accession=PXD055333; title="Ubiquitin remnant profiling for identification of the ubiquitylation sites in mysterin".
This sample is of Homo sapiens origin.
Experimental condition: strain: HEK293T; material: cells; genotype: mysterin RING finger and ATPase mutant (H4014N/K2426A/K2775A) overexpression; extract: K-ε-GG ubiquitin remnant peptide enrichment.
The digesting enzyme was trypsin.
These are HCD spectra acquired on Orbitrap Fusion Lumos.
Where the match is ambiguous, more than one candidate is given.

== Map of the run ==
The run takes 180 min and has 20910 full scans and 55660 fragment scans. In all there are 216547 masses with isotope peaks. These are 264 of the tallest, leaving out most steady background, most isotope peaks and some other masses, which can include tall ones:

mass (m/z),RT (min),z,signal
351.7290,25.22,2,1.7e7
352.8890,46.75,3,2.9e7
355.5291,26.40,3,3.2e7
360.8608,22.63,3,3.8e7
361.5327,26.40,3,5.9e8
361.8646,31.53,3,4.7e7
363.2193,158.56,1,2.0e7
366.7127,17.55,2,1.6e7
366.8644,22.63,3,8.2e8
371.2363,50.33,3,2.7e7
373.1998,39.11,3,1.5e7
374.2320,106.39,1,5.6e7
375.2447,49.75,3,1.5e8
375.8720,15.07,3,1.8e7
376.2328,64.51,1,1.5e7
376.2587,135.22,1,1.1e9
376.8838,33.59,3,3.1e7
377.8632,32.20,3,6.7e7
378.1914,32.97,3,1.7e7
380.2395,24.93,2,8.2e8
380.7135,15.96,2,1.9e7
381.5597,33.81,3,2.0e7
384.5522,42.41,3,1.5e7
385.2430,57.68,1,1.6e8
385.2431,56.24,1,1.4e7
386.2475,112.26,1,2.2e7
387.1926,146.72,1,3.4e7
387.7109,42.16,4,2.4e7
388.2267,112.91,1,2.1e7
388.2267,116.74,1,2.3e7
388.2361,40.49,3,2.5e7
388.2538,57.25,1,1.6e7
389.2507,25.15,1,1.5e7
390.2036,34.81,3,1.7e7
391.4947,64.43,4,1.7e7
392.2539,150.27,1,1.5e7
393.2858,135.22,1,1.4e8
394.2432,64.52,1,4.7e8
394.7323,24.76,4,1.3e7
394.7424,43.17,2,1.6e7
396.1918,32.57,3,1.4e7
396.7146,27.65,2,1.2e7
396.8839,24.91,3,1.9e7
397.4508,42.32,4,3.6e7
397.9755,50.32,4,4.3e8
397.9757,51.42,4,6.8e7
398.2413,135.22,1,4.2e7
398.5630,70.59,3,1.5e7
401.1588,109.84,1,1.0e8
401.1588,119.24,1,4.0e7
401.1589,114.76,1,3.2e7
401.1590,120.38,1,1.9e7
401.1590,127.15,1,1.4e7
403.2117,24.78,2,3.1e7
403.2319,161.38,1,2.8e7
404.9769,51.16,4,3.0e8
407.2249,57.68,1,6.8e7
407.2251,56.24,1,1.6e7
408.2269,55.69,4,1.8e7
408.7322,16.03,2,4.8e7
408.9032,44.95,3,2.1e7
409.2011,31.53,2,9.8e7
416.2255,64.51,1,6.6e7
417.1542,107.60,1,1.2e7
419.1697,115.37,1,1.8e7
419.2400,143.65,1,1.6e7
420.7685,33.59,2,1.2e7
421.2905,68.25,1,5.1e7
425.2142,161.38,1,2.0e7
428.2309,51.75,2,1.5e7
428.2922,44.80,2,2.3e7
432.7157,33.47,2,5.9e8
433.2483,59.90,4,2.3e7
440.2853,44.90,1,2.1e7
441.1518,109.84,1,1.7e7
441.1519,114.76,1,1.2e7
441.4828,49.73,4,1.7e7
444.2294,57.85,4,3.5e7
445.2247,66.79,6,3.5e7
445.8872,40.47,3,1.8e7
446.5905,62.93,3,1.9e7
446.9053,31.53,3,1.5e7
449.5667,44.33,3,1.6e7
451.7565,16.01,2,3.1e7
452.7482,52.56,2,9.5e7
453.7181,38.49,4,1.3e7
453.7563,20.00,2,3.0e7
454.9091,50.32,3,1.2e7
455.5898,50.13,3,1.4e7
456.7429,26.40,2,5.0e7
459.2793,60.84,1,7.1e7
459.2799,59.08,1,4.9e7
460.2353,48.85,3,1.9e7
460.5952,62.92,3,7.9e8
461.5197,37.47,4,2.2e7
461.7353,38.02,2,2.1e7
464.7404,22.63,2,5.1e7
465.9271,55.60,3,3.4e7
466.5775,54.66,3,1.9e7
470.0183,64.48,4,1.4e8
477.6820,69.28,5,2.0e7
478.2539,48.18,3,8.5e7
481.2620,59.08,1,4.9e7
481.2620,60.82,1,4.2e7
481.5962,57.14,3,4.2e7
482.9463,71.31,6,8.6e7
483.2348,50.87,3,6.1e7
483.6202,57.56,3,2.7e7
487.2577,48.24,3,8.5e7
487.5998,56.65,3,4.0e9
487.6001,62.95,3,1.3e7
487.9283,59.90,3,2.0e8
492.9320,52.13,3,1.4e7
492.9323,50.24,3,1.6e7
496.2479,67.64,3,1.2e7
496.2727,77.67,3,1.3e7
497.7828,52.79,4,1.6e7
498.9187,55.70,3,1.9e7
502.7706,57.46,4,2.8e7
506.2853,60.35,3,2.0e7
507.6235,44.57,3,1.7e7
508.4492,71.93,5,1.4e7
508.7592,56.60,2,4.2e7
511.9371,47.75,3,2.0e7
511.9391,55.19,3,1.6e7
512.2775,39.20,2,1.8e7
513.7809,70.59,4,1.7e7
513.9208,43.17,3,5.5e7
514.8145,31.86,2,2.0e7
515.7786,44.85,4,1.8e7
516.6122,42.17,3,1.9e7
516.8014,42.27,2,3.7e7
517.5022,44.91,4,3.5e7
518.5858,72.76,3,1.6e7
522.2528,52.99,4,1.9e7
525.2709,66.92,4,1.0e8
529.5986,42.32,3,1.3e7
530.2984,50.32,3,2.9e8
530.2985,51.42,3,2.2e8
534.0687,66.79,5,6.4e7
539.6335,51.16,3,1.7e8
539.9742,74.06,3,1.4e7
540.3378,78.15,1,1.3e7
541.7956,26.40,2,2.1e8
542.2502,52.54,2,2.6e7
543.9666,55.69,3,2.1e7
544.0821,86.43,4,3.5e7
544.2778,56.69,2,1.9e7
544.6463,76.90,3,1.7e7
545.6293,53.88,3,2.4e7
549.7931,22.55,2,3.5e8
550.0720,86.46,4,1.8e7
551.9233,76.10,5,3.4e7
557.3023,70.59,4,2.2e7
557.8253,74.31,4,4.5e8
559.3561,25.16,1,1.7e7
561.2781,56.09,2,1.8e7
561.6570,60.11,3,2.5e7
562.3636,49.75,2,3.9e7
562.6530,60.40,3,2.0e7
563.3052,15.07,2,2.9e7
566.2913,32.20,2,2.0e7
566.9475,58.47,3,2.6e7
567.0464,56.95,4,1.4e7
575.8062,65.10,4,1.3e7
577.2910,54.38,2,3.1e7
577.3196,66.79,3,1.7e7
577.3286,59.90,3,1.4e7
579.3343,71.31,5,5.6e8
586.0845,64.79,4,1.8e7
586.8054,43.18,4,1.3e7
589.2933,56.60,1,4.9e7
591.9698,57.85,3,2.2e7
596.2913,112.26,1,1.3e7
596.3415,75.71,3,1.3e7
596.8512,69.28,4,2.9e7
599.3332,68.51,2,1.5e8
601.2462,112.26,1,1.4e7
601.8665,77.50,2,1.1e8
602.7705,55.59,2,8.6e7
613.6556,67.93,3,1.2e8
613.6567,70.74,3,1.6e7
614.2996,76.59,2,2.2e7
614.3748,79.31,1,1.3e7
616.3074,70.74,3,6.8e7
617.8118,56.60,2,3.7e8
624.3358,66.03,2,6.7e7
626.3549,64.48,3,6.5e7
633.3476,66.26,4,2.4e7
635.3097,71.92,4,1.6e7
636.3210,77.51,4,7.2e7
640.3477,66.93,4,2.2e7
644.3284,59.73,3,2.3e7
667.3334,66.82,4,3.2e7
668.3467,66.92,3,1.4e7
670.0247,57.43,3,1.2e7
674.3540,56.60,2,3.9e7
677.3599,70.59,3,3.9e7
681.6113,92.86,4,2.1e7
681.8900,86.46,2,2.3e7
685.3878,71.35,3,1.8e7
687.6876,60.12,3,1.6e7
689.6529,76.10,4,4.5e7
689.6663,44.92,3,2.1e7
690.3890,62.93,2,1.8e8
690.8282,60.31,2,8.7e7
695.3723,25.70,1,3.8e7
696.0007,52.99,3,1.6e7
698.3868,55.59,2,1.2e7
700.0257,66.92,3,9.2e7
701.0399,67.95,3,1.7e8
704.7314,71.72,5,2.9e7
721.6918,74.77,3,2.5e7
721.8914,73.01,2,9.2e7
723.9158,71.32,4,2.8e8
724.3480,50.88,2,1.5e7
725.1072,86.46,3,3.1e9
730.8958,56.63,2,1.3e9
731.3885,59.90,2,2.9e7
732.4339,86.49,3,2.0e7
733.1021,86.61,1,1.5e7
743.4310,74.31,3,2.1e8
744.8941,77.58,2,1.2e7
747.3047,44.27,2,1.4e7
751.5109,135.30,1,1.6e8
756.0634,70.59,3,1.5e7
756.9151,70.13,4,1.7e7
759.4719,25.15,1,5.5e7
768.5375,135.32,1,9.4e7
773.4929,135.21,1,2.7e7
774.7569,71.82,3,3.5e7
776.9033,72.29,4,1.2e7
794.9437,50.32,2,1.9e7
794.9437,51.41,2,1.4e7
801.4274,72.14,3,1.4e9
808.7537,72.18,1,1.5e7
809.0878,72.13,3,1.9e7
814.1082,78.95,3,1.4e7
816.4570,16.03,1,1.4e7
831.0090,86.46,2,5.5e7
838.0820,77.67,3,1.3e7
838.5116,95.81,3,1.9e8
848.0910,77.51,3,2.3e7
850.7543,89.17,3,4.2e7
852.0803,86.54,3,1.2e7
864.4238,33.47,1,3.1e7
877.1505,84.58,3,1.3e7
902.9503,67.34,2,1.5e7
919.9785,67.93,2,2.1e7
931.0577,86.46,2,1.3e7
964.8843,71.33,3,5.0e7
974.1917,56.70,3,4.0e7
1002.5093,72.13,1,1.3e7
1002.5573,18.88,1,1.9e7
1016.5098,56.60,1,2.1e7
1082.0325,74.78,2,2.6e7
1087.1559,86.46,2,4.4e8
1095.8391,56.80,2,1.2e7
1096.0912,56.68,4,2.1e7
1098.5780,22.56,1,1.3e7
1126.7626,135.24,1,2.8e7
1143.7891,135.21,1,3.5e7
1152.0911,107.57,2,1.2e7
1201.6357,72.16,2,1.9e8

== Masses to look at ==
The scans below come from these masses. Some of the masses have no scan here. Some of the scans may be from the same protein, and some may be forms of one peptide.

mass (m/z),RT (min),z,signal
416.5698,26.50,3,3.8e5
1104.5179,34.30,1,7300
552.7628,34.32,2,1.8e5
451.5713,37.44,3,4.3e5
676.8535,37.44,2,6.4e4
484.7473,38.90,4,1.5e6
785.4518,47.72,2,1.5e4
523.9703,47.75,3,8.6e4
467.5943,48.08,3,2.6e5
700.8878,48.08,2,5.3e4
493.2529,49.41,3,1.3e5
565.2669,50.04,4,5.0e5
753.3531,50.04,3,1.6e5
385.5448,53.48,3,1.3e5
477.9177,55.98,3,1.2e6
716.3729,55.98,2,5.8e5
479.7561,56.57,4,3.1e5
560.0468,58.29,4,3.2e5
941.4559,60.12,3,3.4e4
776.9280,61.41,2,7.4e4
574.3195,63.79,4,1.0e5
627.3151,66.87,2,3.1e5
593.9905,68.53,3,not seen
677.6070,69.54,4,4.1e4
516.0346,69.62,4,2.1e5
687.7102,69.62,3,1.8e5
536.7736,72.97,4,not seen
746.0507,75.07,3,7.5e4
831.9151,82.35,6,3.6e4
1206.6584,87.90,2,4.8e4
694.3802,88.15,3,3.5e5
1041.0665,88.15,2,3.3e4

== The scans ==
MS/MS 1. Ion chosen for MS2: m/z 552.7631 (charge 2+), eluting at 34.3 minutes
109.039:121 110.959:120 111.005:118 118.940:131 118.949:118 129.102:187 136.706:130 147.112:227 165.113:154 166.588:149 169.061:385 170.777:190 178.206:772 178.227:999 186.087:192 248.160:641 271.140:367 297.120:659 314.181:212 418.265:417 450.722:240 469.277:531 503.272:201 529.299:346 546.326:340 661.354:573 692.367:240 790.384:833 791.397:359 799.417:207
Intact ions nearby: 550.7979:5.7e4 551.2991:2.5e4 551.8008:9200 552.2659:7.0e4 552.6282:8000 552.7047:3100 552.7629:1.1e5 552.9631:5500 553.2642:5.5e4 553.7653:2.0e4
Assignments:
mz,ion
147.112,y1
248.160,y2
418.265,y4
546.326,y5
661.354,y6
790.384,y7
129.102,y1-H2O
529.299,y5-NH3
450.722,y8-H2O 2+
169.061,b2-H2O
297.120,b3-H2O
186.087,internal GQ
Plausible peptides:
1) EGQEDQGLTK - firm, 99%
Source protein: Polypyrimidine tract-binding protein 1 (PTBP1, P26599) (or a close relative)

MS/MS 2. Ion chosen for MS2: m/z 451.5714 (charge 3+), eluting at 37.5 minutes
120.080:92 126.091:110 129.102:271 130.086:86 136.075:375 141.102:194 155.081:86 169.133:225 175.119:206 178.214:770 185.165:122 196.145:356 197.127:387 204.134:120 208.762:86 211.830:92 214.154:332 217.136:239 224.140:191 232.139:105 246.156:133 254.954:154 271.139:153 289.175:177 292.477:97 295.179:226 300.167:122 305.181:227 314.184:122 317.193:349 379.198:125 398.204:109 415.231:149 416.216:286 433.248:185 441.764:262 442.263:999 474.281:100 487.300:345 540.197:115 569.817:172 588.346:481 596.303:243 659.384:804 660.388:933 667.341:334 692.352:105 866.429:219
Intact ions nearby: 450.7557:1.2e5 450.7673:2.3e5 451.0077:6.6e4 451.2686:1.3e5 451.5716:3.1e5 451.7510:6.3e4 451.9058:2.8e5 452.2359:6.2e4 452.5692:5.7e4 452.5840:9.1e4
Assignments:
mz,ion
204.134,y2
305.181,y3
596.303,y5
667.341,y6
398.204,y7 2+
866.429,y8
379.198,b6 2+
129.102,y1-H2O
130.086,y1-NH3
415.231,y4-H2O
416.216,y4-NH3
271.139,b4-NH3 2+
217.136,a2
136.075,Y immonium
Plausible peptides:
1) IMK[GG]AQAYQTGK - firm, 99%
Source protein: Endoplasmin (HSP90B1, P14625) (or a close relative)

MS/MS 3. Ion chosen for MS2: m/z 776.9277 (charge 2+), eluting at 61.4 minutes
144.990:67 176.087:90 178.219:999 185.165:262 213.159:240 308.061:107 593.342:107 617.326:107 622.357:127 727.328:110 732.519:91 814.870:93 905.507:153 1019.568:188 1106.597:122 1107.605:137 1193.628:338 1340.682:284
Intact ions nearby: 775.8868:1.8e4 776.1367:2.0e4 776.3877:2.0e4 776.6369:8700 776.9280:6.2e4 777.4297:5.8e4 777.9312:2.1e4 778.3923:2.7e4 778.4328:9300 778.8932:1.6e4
Assignments:
mz,ion
593.342,y4
905.507,y8
1019.568,y9
1106.597,y10
1193.628,y11
1340.682,y12
213.159,b2
185.165,a2
1107.605,y10 M+1
Plausible peptides:
1) VLFSSNGGVVK[GG]GFK - fair, 80%
2) VLFSSNGGVVKGFK[GG] - speculative, 10%
Same sequence; the site is what is uncertain.
Source protein: Polypyrimidine tract-binding protein 1 (PTBP1, P26599)

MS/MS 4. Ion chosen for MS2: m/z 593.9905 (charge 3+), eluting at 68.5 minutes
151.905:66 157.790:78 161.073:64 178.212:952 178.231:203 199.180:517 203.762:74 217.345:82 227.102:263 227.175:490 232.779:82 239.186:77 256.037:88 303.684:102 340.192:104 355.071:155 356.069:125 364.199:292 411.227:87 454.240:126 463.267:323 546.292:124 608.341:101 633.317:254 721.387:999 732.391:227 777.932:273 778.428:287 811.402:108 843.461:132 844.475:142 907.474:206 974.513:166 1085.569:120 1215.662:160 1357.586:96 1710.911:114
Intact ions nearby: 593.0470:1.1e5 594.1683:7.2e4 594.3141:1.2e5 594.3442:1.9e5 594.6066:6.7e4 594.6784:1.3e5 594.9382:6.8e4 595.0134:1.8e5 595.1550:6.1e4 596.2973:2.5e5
Assignments:
mz,ion
907.474,y8
454.240,y8 2+
364.199,b3
463.267,b4
Plausible peptides:
1) [Acetyl]-ALHVPK[GG]APGFAQM[Oxidation]LK - tentative, 60%
2) another sequence or form - tentative, 40%
Source protein: T-complex protein 1 subunit theta (CCT8, P50990), if the peptide is right

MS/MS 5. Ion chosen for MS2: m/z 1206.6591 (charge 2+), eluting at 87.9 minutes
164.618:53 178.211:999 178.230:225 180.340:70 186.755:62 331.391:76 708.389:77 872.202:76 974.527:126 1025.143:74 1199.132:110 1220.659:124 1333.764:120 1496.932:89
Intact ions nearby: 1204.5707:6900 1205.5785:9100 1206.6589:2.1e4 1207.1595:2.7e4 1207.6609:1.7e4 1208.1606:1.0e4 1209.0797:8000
Assignments:
mz,ion
974.527,y9
1220.659,y11
1333.764,y12
708.389,b6
Plausible peptides:
1) MVINHLEK[GG]LFVTNDAATILR - tentative, 60%
2) another sequence or form - tentative, 40%
Source protein: T-complex protein 1 subunit theta (CCT8, P50990), if the peptide is right

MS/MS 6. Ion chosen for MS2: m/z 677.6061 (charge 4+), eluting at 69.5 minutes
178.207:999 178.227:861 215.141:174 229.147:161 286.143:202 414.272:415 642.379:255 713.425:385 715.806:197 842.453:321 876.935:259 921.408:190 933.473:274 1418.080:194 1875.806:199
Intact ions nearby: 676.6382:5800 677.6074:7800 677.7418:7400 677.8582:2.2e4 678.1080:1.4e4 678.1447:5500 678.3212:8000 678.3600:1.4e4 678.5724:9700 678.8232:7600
Assignments:
mz,ion
414.272,y4
642.379,y6
713.425,y7
842.453,y8
876.935,b15 2+
933.473,b16 2+
Plausible peptides:
1) LYAVHQEGNK[GG]NVGLDIEAEVPAVK - tentative, 60%
2) another sequence or form - tentative, 40%
Source protein: T-complex protein 1 subunit theta (CCT8, P50990), if the peptide is right

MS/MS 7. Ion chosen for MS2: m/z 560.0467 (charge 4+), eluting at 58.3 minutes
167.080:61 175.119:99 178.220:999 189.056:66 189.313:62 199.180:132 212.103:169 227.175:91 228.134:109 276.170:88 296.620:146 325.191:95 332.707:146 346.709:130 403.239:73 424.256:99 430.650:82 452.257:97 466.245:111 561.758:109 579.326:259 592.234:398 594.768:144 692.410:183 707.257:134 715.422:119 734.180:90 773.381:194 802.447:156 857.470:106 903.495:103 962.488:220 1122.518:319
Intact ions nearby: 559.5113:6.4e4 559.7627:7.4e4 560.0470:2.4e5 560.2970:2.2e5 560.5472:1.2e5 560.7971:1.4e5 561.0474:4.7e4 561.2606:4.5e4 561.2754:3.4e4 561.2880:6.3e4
Assignments:
mz,ion
175.119,y1
715.422,y5
802.447,y6
962.488,y7
1122.518,y8
561.758,y8 2+
773.381,y12 2+
466.245,b4
579.326,b5
692.410,b6
346.709,b6 2+
903.495,b8
452.257,b8 2+
424.256,internal PNLV
Plausible peptides:
1) KAHEILPNLVC[Carbamidomethyl]C[Carbamidomethyl]SAK[GG]NLR - firm, 99%
Source protein: T-complex protein 1 subunit theta (CCT8, P50990)

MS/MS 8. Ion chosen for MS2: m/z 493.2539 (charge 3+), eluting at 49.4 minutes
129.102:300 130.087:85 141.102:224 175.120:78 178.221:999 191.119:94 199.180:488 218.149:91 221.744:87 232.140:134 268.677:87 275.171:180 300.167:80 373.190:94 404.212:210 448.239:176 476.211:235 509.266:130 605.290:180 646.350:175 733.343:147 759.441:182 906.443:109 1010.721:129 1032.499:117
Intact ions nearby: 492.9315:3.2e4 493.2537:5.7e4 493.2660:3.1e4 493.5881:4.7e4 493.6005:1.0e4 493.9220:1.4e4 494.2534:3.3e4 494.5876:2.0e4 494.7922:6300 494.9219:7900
Assignments:
mz,ion
218.149,y2
275.171,y3
404.212,y4
646.350,y5
759.441,y6
373.190,b4
129.102,y1-H2O
130.087,y1-NH3
141.102,a2
Plausible peptides:
1) APGFAQM[Oxidation]LK[GG]EGAK - firm, 99%
Source protein: T-complex protein 1 subunit theta (CCT8, P50990)

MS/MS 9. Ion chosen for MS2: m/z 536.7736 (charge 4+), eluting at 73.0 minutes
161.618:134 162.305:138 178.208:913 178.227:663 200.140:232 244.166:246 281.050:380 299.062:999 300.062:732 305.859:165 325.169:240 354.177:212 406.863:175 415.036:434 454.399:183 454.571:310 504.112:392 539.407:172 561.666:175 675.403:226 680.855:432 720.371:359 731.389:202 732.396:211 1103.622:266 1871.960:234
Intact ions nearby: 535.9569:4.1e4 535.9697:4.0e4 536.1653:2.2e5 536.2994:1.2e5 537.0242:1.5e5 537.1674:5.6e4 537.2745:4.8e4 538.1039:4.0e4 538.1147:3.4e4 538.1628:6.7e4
Assignments:
mz,ion
675.403,y5
1103.622,y8
680.855,y10 2+
731.389,y11 2+
Plausible peptides:
1) [Gln->pyro-Glu]-QSIK[GG]ETPC[Carbamidomethyl]WIEIHLHR - good, 90%
Source protein: Mothers against decapentaplegic homolog 4 (SMAD4, Q13485)

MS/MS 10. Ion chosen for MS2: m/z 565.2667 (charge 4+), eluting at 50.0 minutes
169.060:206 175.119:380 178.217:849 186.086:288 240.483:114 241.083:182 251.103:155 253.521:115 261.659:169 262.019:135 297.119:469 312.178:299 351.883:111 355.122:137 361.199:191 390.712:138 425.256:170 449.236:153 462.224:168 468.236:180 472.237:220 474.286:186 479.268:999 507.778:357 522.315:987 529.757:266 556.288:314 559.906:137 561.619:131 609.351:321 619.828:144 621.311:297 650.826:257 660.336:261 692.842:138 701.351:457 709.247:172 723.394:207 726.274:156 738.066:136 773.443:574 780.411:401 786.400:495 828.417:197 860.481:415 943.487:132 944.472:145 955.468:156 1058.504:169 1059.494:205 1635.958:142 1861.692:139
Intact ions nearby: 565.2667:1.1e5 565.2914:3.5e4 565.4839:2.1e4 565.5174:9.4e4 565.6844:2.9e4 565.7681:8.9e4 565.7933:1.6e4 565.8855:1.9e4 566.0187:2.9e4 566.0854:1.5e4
Assignments:
mz,ion
175.119,y1
312.178,y2
425.256,y3
522.315,y4
261.659,y4 2+
609.351,y5
723.394,y6
780.411,y7
390.712,y7 2+
943.487,y8
472.237,y8 2+
1058.504,y9
529.757,y9 2+
650.826,y10 2+
701.351,y11 2+
786.400,y13 2+
692.842,y11-NH3 2+
169.060,b2-H2O
297.119,b3-H2O
726.274,b7-H2O
186.086,internal GQ
Plausible peptides:
1) EGQEDQGLTK[GG]DYGNSPLHR - firm, 99%
Source protein: Polypyrimidine tract-binding protein 1 (PTBP1, P26599)

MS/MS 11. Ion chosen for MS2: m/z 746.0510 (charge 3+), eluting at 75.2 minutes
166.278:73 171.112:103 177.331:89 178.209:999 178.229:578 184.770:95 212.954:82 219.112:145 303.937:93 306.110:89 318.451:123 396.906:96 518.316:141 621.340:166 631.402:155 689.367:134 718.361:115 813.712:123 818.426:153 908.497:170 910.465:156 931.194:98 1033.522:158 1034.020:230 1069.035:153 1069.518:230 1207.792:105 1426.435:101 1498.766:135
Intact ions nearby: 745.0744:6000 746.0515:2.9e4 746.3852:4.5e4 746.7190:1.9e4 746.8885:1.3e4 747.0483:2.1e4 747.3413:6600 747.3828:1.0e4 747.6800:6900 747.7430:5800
Assignments:
mz,ion
518.316,y4
631.402,y5
908.497,y7
1498.766,y11
818.426,y12 2+
1033.522,y16 2+
1069.035,y17 2+
171.112,b2
1034.020,y16 2+ M+1
Plausible peptides:
1) VADMALHYANK[GG]YNIMLVR - good, 90%
Source protein: T-complex protein 1 subunit theta (CCT8, P50990)

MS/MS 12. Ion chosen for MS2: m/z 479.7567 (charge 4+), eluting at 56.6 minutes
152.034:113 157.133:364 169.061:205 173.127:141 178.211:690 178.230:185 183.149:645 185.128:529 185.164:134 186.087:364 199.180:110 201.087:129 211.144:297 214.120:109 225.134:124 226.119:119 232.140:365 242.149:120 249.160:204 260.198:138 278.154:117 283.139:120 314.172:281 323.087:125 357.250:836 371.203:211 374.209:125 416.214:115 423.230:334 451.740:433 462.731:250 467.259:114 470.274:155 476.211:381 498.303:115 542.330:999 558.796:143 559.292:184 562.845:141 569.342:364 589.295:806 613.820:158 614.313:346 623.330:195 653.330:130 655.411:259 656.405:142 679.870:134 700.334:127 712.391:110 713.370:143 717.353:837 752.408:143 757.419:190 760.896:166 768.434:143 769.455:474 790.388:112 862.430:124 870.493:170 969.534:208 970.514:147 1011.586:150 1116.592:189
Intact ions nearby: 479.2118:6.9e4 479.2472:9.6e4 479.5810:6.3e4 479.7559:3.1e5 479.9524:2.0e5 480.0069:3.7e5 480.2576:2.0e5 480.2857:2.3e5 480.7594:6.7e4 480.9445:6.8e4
Assignments:
mz,ion
260.198,y2
768.434,y5
1116.592,y8
558.796,y8 2+
760.896,y11 2+
186.087,b2
283.139,b3
559.292,b5
613.820,y9-H2O 2+
614.313,y9-NH3 2+
169.061,b2-NH3
Plausible peptides:
1) GQPIYIQFSNHK[GG]ELK - good, 90%
Source protein: Polypyrimidine tract-binding protein 1 (PTBP1, P26599)

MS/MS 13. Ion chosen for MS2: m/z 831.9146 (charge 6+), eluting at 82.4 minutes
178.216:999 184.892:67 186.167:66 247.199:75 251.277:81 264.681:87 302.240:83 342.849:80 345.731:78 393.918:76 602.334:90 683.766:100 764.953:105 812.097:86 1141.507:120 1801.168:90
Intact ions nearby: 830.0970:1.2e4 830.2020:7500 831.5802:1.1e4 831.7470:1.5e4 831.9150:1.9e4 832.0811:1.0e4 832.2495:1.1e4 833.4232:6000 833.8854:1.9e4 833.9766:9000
Assignments: no ion series assigned
Plausible peptides: unidentified

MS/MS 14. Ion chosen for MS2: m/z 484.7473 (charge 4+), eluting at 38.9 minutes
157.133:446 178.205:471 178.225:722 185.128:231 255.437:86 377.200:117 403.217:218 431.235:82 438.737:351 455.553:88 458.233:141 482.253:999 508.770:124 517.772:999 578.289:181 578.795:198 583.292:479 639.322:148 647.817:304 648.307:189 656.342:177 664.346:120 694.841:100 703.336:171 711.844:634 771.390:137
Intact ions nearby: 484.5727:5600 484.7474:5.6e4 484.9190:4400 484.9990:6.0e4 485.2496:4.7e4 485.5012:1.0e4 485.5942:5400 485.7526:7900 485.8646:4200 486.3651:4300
Assignments: no ion series assigned
Plausible peptides: no reliable match

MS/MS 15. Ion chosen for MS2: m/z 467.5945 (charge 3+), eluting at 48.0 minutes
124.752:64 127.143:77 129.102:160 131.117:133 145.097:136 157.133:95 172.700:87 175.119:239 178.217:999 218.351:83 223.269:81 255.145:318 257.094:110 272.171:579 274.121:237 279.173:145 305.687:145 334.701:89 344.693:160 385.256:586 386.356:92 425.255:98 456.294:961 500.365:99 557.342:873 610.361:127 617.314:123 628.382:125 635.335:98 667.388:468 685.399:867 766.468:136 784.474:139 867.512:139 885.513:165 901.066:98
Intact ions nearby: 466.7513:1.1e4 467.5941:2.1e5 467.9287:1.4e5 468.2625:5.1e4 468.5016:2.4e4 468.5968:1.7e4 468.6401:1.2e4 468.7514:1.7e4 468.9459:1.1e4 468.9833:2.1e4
Assignments:
mz,ion
175.119,y1
272.171,y2
385.256,y3
456.294,y4
557.342,y5
279.173,y5 2+
628.382,y6
685.399,y7
784.474,y8
885.513,y9
274.121,b2
617.314,b4
255.145,y2-NH3
610.361,y6-H2O
305.687,y6-H2O 2+
667.388,y7-H2O
766.468,y8-H2O
867.512,y9-H2O
635.335,y11-H2O 2+
Plausible peptides:
1) LC[Carbamidomethyl]K[GG]TVGATALPR - firm, 99%
Source protein: T-complex protein 1 subunit theta (CCT8, P50990)

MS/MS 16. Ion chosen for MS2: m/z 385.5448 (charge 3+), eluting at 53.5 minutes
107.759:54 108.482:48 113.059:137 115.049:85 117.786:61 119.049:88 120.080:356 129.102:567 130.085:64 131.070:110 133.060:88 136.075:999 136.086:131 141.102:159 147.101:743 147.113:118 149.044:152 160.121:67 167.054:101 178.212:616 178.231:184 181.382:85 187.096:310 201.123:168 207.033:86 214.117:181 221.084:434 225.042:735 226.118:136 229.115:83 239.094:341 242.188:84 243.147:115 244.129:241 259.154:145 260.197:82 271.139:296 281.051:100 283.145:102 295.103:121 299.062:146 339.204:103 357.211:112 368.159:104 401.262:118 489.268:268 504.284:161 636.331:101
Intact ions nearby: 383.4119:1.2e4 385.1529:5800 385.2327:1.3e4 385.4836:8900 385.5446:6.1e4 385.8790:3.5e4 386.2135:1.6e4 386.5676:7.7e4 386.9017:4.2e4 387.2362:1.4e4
Assignments: no ion series assigned
Plausible peptides: unassigned

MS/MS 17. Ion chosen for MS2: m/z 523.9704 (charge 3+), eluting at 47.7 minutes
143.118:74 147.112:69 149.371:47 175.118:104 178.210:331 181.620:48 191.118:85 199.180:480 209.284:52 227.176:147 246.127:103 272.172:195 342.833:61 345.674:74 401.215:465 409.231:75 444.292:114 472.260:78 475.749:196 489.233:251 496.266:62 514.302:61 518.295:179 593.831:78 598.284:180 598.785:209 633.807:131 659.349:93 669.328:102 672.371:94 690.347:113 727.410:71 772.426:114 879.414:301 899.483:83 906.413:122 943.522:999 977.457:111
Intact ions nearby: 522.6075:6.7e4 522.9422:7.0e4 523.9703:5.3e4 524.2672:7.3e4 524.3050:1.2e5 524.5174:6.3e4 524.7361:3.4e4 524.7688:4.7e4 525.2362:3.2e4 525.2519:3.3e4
Assignments:
mz,ion
147.112,y1
518.295,y5
943.522,y10
472.260,y10 2+
672.371,y13 2+
227.176,b2
199.180,a2
401.215,internal TGK[GG]
514.302,internal ITGK[GG]
Plausible peptides:
1) IITGK[GG]PSGAISGVQK - good, 90%
Source protein: Serine/threonine-protein kinase TBK1 (TBK1, Q9UHD2)

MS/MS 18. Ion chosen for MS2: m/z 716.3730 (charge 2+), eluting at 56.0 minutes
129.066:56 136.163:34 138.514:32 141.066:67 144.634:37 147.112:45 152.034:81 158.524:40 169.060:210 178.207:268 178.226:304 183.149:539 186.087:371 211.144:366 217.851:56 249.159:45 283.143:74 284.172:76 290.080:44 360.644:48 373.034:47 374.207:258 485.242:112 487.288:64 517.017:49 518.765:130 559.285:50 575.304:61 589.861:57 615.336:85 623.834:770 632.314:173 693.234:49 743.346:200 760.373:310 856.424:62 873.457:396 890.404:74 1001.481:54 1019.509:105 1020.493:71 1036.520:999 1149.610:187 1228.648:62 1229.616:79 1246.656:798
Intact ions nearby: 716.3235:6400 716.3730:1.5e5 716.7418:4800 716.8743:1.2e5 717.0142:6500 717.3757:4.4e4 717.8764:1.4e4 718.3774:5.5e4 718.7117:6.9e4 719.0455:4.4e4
Relative to scan 12, the neutral mass is about 484.27 Da lighter. The peaks in common include that scan's b2, b3 and b5. Shifted by that mass, divided by the ion's charge: that scan's y5 to 284.172 (y2 here), y8 to 632.314 (y5 here), y11 2+ to 518.765 (y8 2+ here).
Assignments:
mz,ion
147.112,y1
284.172,y2
485.242,y4
632.314,y5
760.373,y6
873.457,y7
1036.520,y8
518.765,y8 2+
1149.610,y9
575.304,y9 2+
1246.656,y10
623.834,y10 2+
186.087,b2
283.143,b3
559.285,b5
743.346,y6-NH3
856.424,y7-NH3
1019.509,y8-NH3
1228.648,y10-H2O
1229.616,y10-NH3
169.060,b2-NH3
183.149,internal PI-CO
211.144,internal PI
374.207,internal PIY
487.288,internal PIYI
Plausible peptides:
1) GQPIYIQFSNHK - firm, 99%
Source protein: Polypyrimidine tract-binding protein 1 (PTBP1, P26599)

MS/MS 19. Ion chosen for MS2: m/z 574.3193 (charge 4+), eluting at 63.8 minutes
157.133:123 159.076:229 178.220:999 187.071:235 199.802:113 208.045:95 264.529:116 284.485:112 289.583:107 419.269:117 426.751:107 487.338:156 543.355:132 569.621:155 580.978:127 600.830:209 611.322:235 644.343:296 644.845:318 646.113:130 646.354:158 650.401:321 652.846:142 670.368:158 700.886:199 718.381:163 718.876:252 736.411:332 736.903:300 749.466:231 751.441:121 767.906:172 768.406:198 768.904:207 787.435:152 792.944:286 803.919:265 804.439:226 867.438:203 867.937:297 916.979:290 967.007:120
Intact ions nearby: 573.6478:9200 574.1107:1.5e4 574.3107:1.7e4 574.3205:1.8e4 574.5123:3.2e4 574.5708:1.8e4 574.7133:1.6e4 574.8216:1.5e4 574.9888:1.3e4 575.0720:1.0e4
Assignments:
mz,ion
787.435,y7
600.830,y10 2+
644.343,y11 2+
700.886,y12 2+
736.411,y13 2+
792.944,y14 2+
611.322,b6
644.845,y11 2+ M+1
Plausible peptides:
1) QASPNIVIALSGNK[GG]ADLANKR - fair, 80%
2) QASPNIVIALSGNKADLANK[GG]R - speculative, 10%
Same sequence; the site is what is uncertain.
Source protein: Ras-related protein Rab-5A (RAB5A, P20339)

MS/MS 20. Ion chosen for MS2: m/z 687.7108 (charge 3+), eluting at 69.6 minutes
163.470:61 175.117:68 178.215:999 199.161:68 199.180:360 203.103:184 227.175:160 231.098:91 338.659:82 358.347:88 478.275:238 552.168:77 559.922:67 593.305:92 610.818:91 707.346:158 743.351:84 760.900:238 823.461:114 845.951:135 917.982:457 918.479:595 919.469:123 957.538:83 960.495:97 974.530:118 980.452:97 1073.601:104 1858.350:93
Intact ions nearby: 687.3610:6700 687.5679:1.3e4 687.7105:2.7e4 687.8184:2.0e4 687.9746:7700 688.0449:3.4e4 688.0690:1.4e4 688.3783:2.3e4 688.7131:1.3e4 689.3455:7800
Assignments:
mz,ion
823.461,y6
960.495,y7
1073.601,y8
760.900,y13 2+
845.951,y15 2+
917.982,y17 2+
974.530,y18 2+
227.175,b2
199.180,a2
918.479,y17 2+ M+1
Plausible peptides:
1) ILGSGISSSSVLHGMVFK[GG]K - good, 85%
2) another sequence or form - speculative, 15%
Source protein: T-complex protein 1 subunit theta (CCT8, P50990)

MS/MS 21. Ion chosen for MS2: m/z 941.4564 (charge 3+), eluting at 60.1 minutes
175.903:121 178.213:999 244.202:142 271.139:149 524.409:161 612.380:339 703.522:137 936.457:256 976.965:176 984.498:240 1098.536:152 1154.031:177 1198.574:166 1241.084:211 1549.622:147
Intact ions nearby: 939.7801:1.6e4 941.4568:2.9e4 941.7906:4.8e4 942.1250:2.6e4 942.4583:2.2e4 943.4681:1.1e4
Assignments:
mz,ion
612.380,y5
984.498,y8
976.965,y17 2+
1241.084,y21 2+
271.139,b3
Plausible peptides:
1) GVNASAQK[GG]FATDGEGYKPC[Carbamidomethyl]DPQVIR - tentative, 50%
2) GVNASAQKFATDGEGYK[GG]PC[Carbamidomethyl]DPQVIR - speculative, 10%
3) another sequence or form - tentative, 40%
Same sequence; the site is what is uncertain.
Source protein: Spectrin beta chain, non-erythrocytic 1 (SPTBN1, Q01082), if the peptide is right

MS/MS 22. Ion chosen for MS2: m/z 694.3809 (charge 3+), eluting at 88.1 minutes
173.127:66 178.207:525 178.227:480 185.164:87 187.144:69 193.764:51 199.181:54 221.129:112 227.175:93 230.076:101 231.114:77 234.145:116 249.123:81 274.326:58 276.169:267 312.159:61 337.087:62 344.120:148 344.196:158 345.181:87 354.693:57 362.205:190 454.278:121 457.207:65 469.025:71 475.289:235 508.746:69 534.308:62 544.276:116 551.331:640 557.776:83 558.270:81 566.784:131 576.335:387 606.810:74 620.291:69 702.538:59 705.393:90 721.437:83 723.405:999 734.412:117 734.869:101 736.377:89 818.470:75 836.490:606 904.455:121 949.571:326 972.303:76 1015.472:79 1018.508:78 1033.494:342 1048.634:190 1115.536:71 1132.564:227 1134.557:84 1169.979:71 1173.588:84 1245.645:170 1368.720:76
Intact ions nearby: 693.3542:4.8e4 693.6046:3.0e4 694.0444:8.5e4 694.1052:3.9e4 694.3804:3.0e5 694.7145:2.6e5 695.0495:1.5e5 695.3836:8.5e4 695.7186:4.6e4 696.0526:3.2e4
Assignments:
mz,ion
234.145,y2
362.205,y3
475.289,y4
576.335,y5
723.405,y6
836.490,y7
949.571,y8
1048.634,y9
249.123,b2
904.455,b7
1033.494,b8
1132.564,b9
566.784,b9 2+
1245.645,b10
344.196,y3-H2O
345.181,y3-NH3
705.393,y6-H2O
818.470,y7-H2O
231.114,b2-H2O
1015.472,b8-H2O
508.746,b8-NH3 2+
1115.536,b9-NH3
557.776,b9-H2O 2+
558.270,b9-NH3 2+
221.129,a2
199.181,internal LL-CO
227.175,internal LL
Plausible peptides:
1) FTEK[GG]GNLEVLLFTIQSK - firm, 99%
Source protein: Spectrin beta chain, non-erythrocytic 1 (SPTBN1, Q01082) (or a close relative)

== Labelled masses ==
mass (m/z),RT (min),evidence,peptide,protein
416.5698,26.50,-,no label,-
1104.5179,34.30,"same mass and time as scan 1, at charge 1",EGQEDQGLTK,PTBP1 (or a close relative)
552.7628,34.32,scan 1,EGQEDQGLTK,PTBP1 (or a close relative)
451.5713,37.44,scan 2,IMK[GG]AQAYQTGK,HSP90B1 (or a close relative)
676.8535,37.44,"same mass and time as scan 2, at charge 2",IMK[GG]AQAYQTGK,HSP90B1 (or a close relative)
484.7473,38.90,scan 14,no label,-
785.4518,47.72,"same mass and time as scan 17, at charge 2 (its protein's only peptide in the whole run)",IITGK[GG]PSGAISGVQK,TBK1 (rests on one peptide)
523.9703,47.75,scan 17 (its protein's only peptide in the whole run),IITGK[GG]PSGAISGVQK,TBK1 (rests on one peptide)
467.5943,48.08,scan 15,LC[Carbamidomethyl]K[GG]TVGATALPR,CCT8
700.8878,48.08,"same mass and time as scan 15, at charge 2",LC[Carbamidomethyl]K[GG]TVGATALPR,CCT8
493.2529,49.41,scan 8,APGFAQM[Oxidation]LK[GG]EGAK,CCT8
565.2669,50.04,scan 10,EGQEDQGLTK[GG]DYGNSPLHR,PTBP1
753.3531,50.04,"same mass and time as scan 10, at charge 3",EGQEDQGLTK[GG]DYGNSPLHR,PTBP1
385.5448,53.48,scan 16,no label,-
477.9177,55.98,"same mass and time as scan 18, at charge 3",GQPIYIQFSNHK,PTBP1
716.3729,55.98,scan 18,GQPIYIQFSNHK,PTBP1
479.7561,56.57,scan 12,GQPIYIQFSNHK[GG]ELK,PTBP1
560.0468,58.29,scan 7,KAHEILPNLVC[Carbamidomethyl]C[Carbamidomethyl]SAK[GG]NLR,CCT8
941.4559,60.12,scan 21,GVNASAQK[GG]FATDGEGYKPC[Carbamidomethyl]DPQVIR (only a guess),"SPTBN1, if the peptide is right"
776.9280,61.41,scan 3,VLFSSNGGVVK[GG]GFK (site uncertain),PTBP1
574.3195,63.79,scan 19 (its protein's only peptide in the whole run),QASPNIVIALSGNK[GG]ADLANKR (site uncertain),RAB5A (rests on one peptide)
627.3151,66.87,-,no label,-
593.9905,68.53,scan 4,[Acetyl]-ALHVPK[GG]APGFAQM[Oxidation]LK (uncertain),"CCT8, if the peptide is right"
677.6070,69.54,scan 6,LYAVHQEGNK[GG]NVGLDIEAEVPAVK (uncertain),"CCT8, if the peptide is right"
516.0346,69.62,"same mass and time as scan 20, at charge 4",ILGSGISSSSVLHGMVFK[GG]K,CCT8
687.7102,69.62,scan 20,ILGSGISSSSVLHGMVFK[GG]K,CCT8
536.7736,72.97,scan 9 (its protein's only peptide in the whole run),[Gln->pyro-Glu]-QSIK[GG]ETPC[Carbamidomethyl]WIEIHLHR,SMAD4 (rests on one peptide)
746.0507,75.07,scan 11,VADMALHYANK[GG]YNIMLVR,CCT8
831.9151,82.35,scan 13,no label,-
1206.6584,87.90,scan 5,MVINHLEK[GG]LFVTNDAATILR (uncertain),"CCT8, if the peptide is right"
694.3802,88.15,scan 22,FTEK[GG]GNLEVLLFTIQSK,SPTBN1 (or a close relative)
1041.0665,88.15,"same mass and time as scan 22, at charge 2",FTEK[GG]GNLEVLLFTIQSK,SPTBN1 (or a close relative)

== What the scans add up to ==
- Scans 1, 3, 10, 12 and 18: 5 peptides of Polypyrimidine tract-binding protein 1 (PTBP1, P26599). These scans cover residues 123-137, 445-463 and 498-511 of its 557 residues. 1 of the peptides could also come from a close relative.
- Scans 7, 8, 11, 15 and 20: 5 peptides of T-complex protein 1 subunit theta (CCT8, P50990). These scans cover residues 8-20, 138-155, 207-225, 297-314 and 324-335 of its 548 residues. Scans 4, 5 and 6 may belong here too.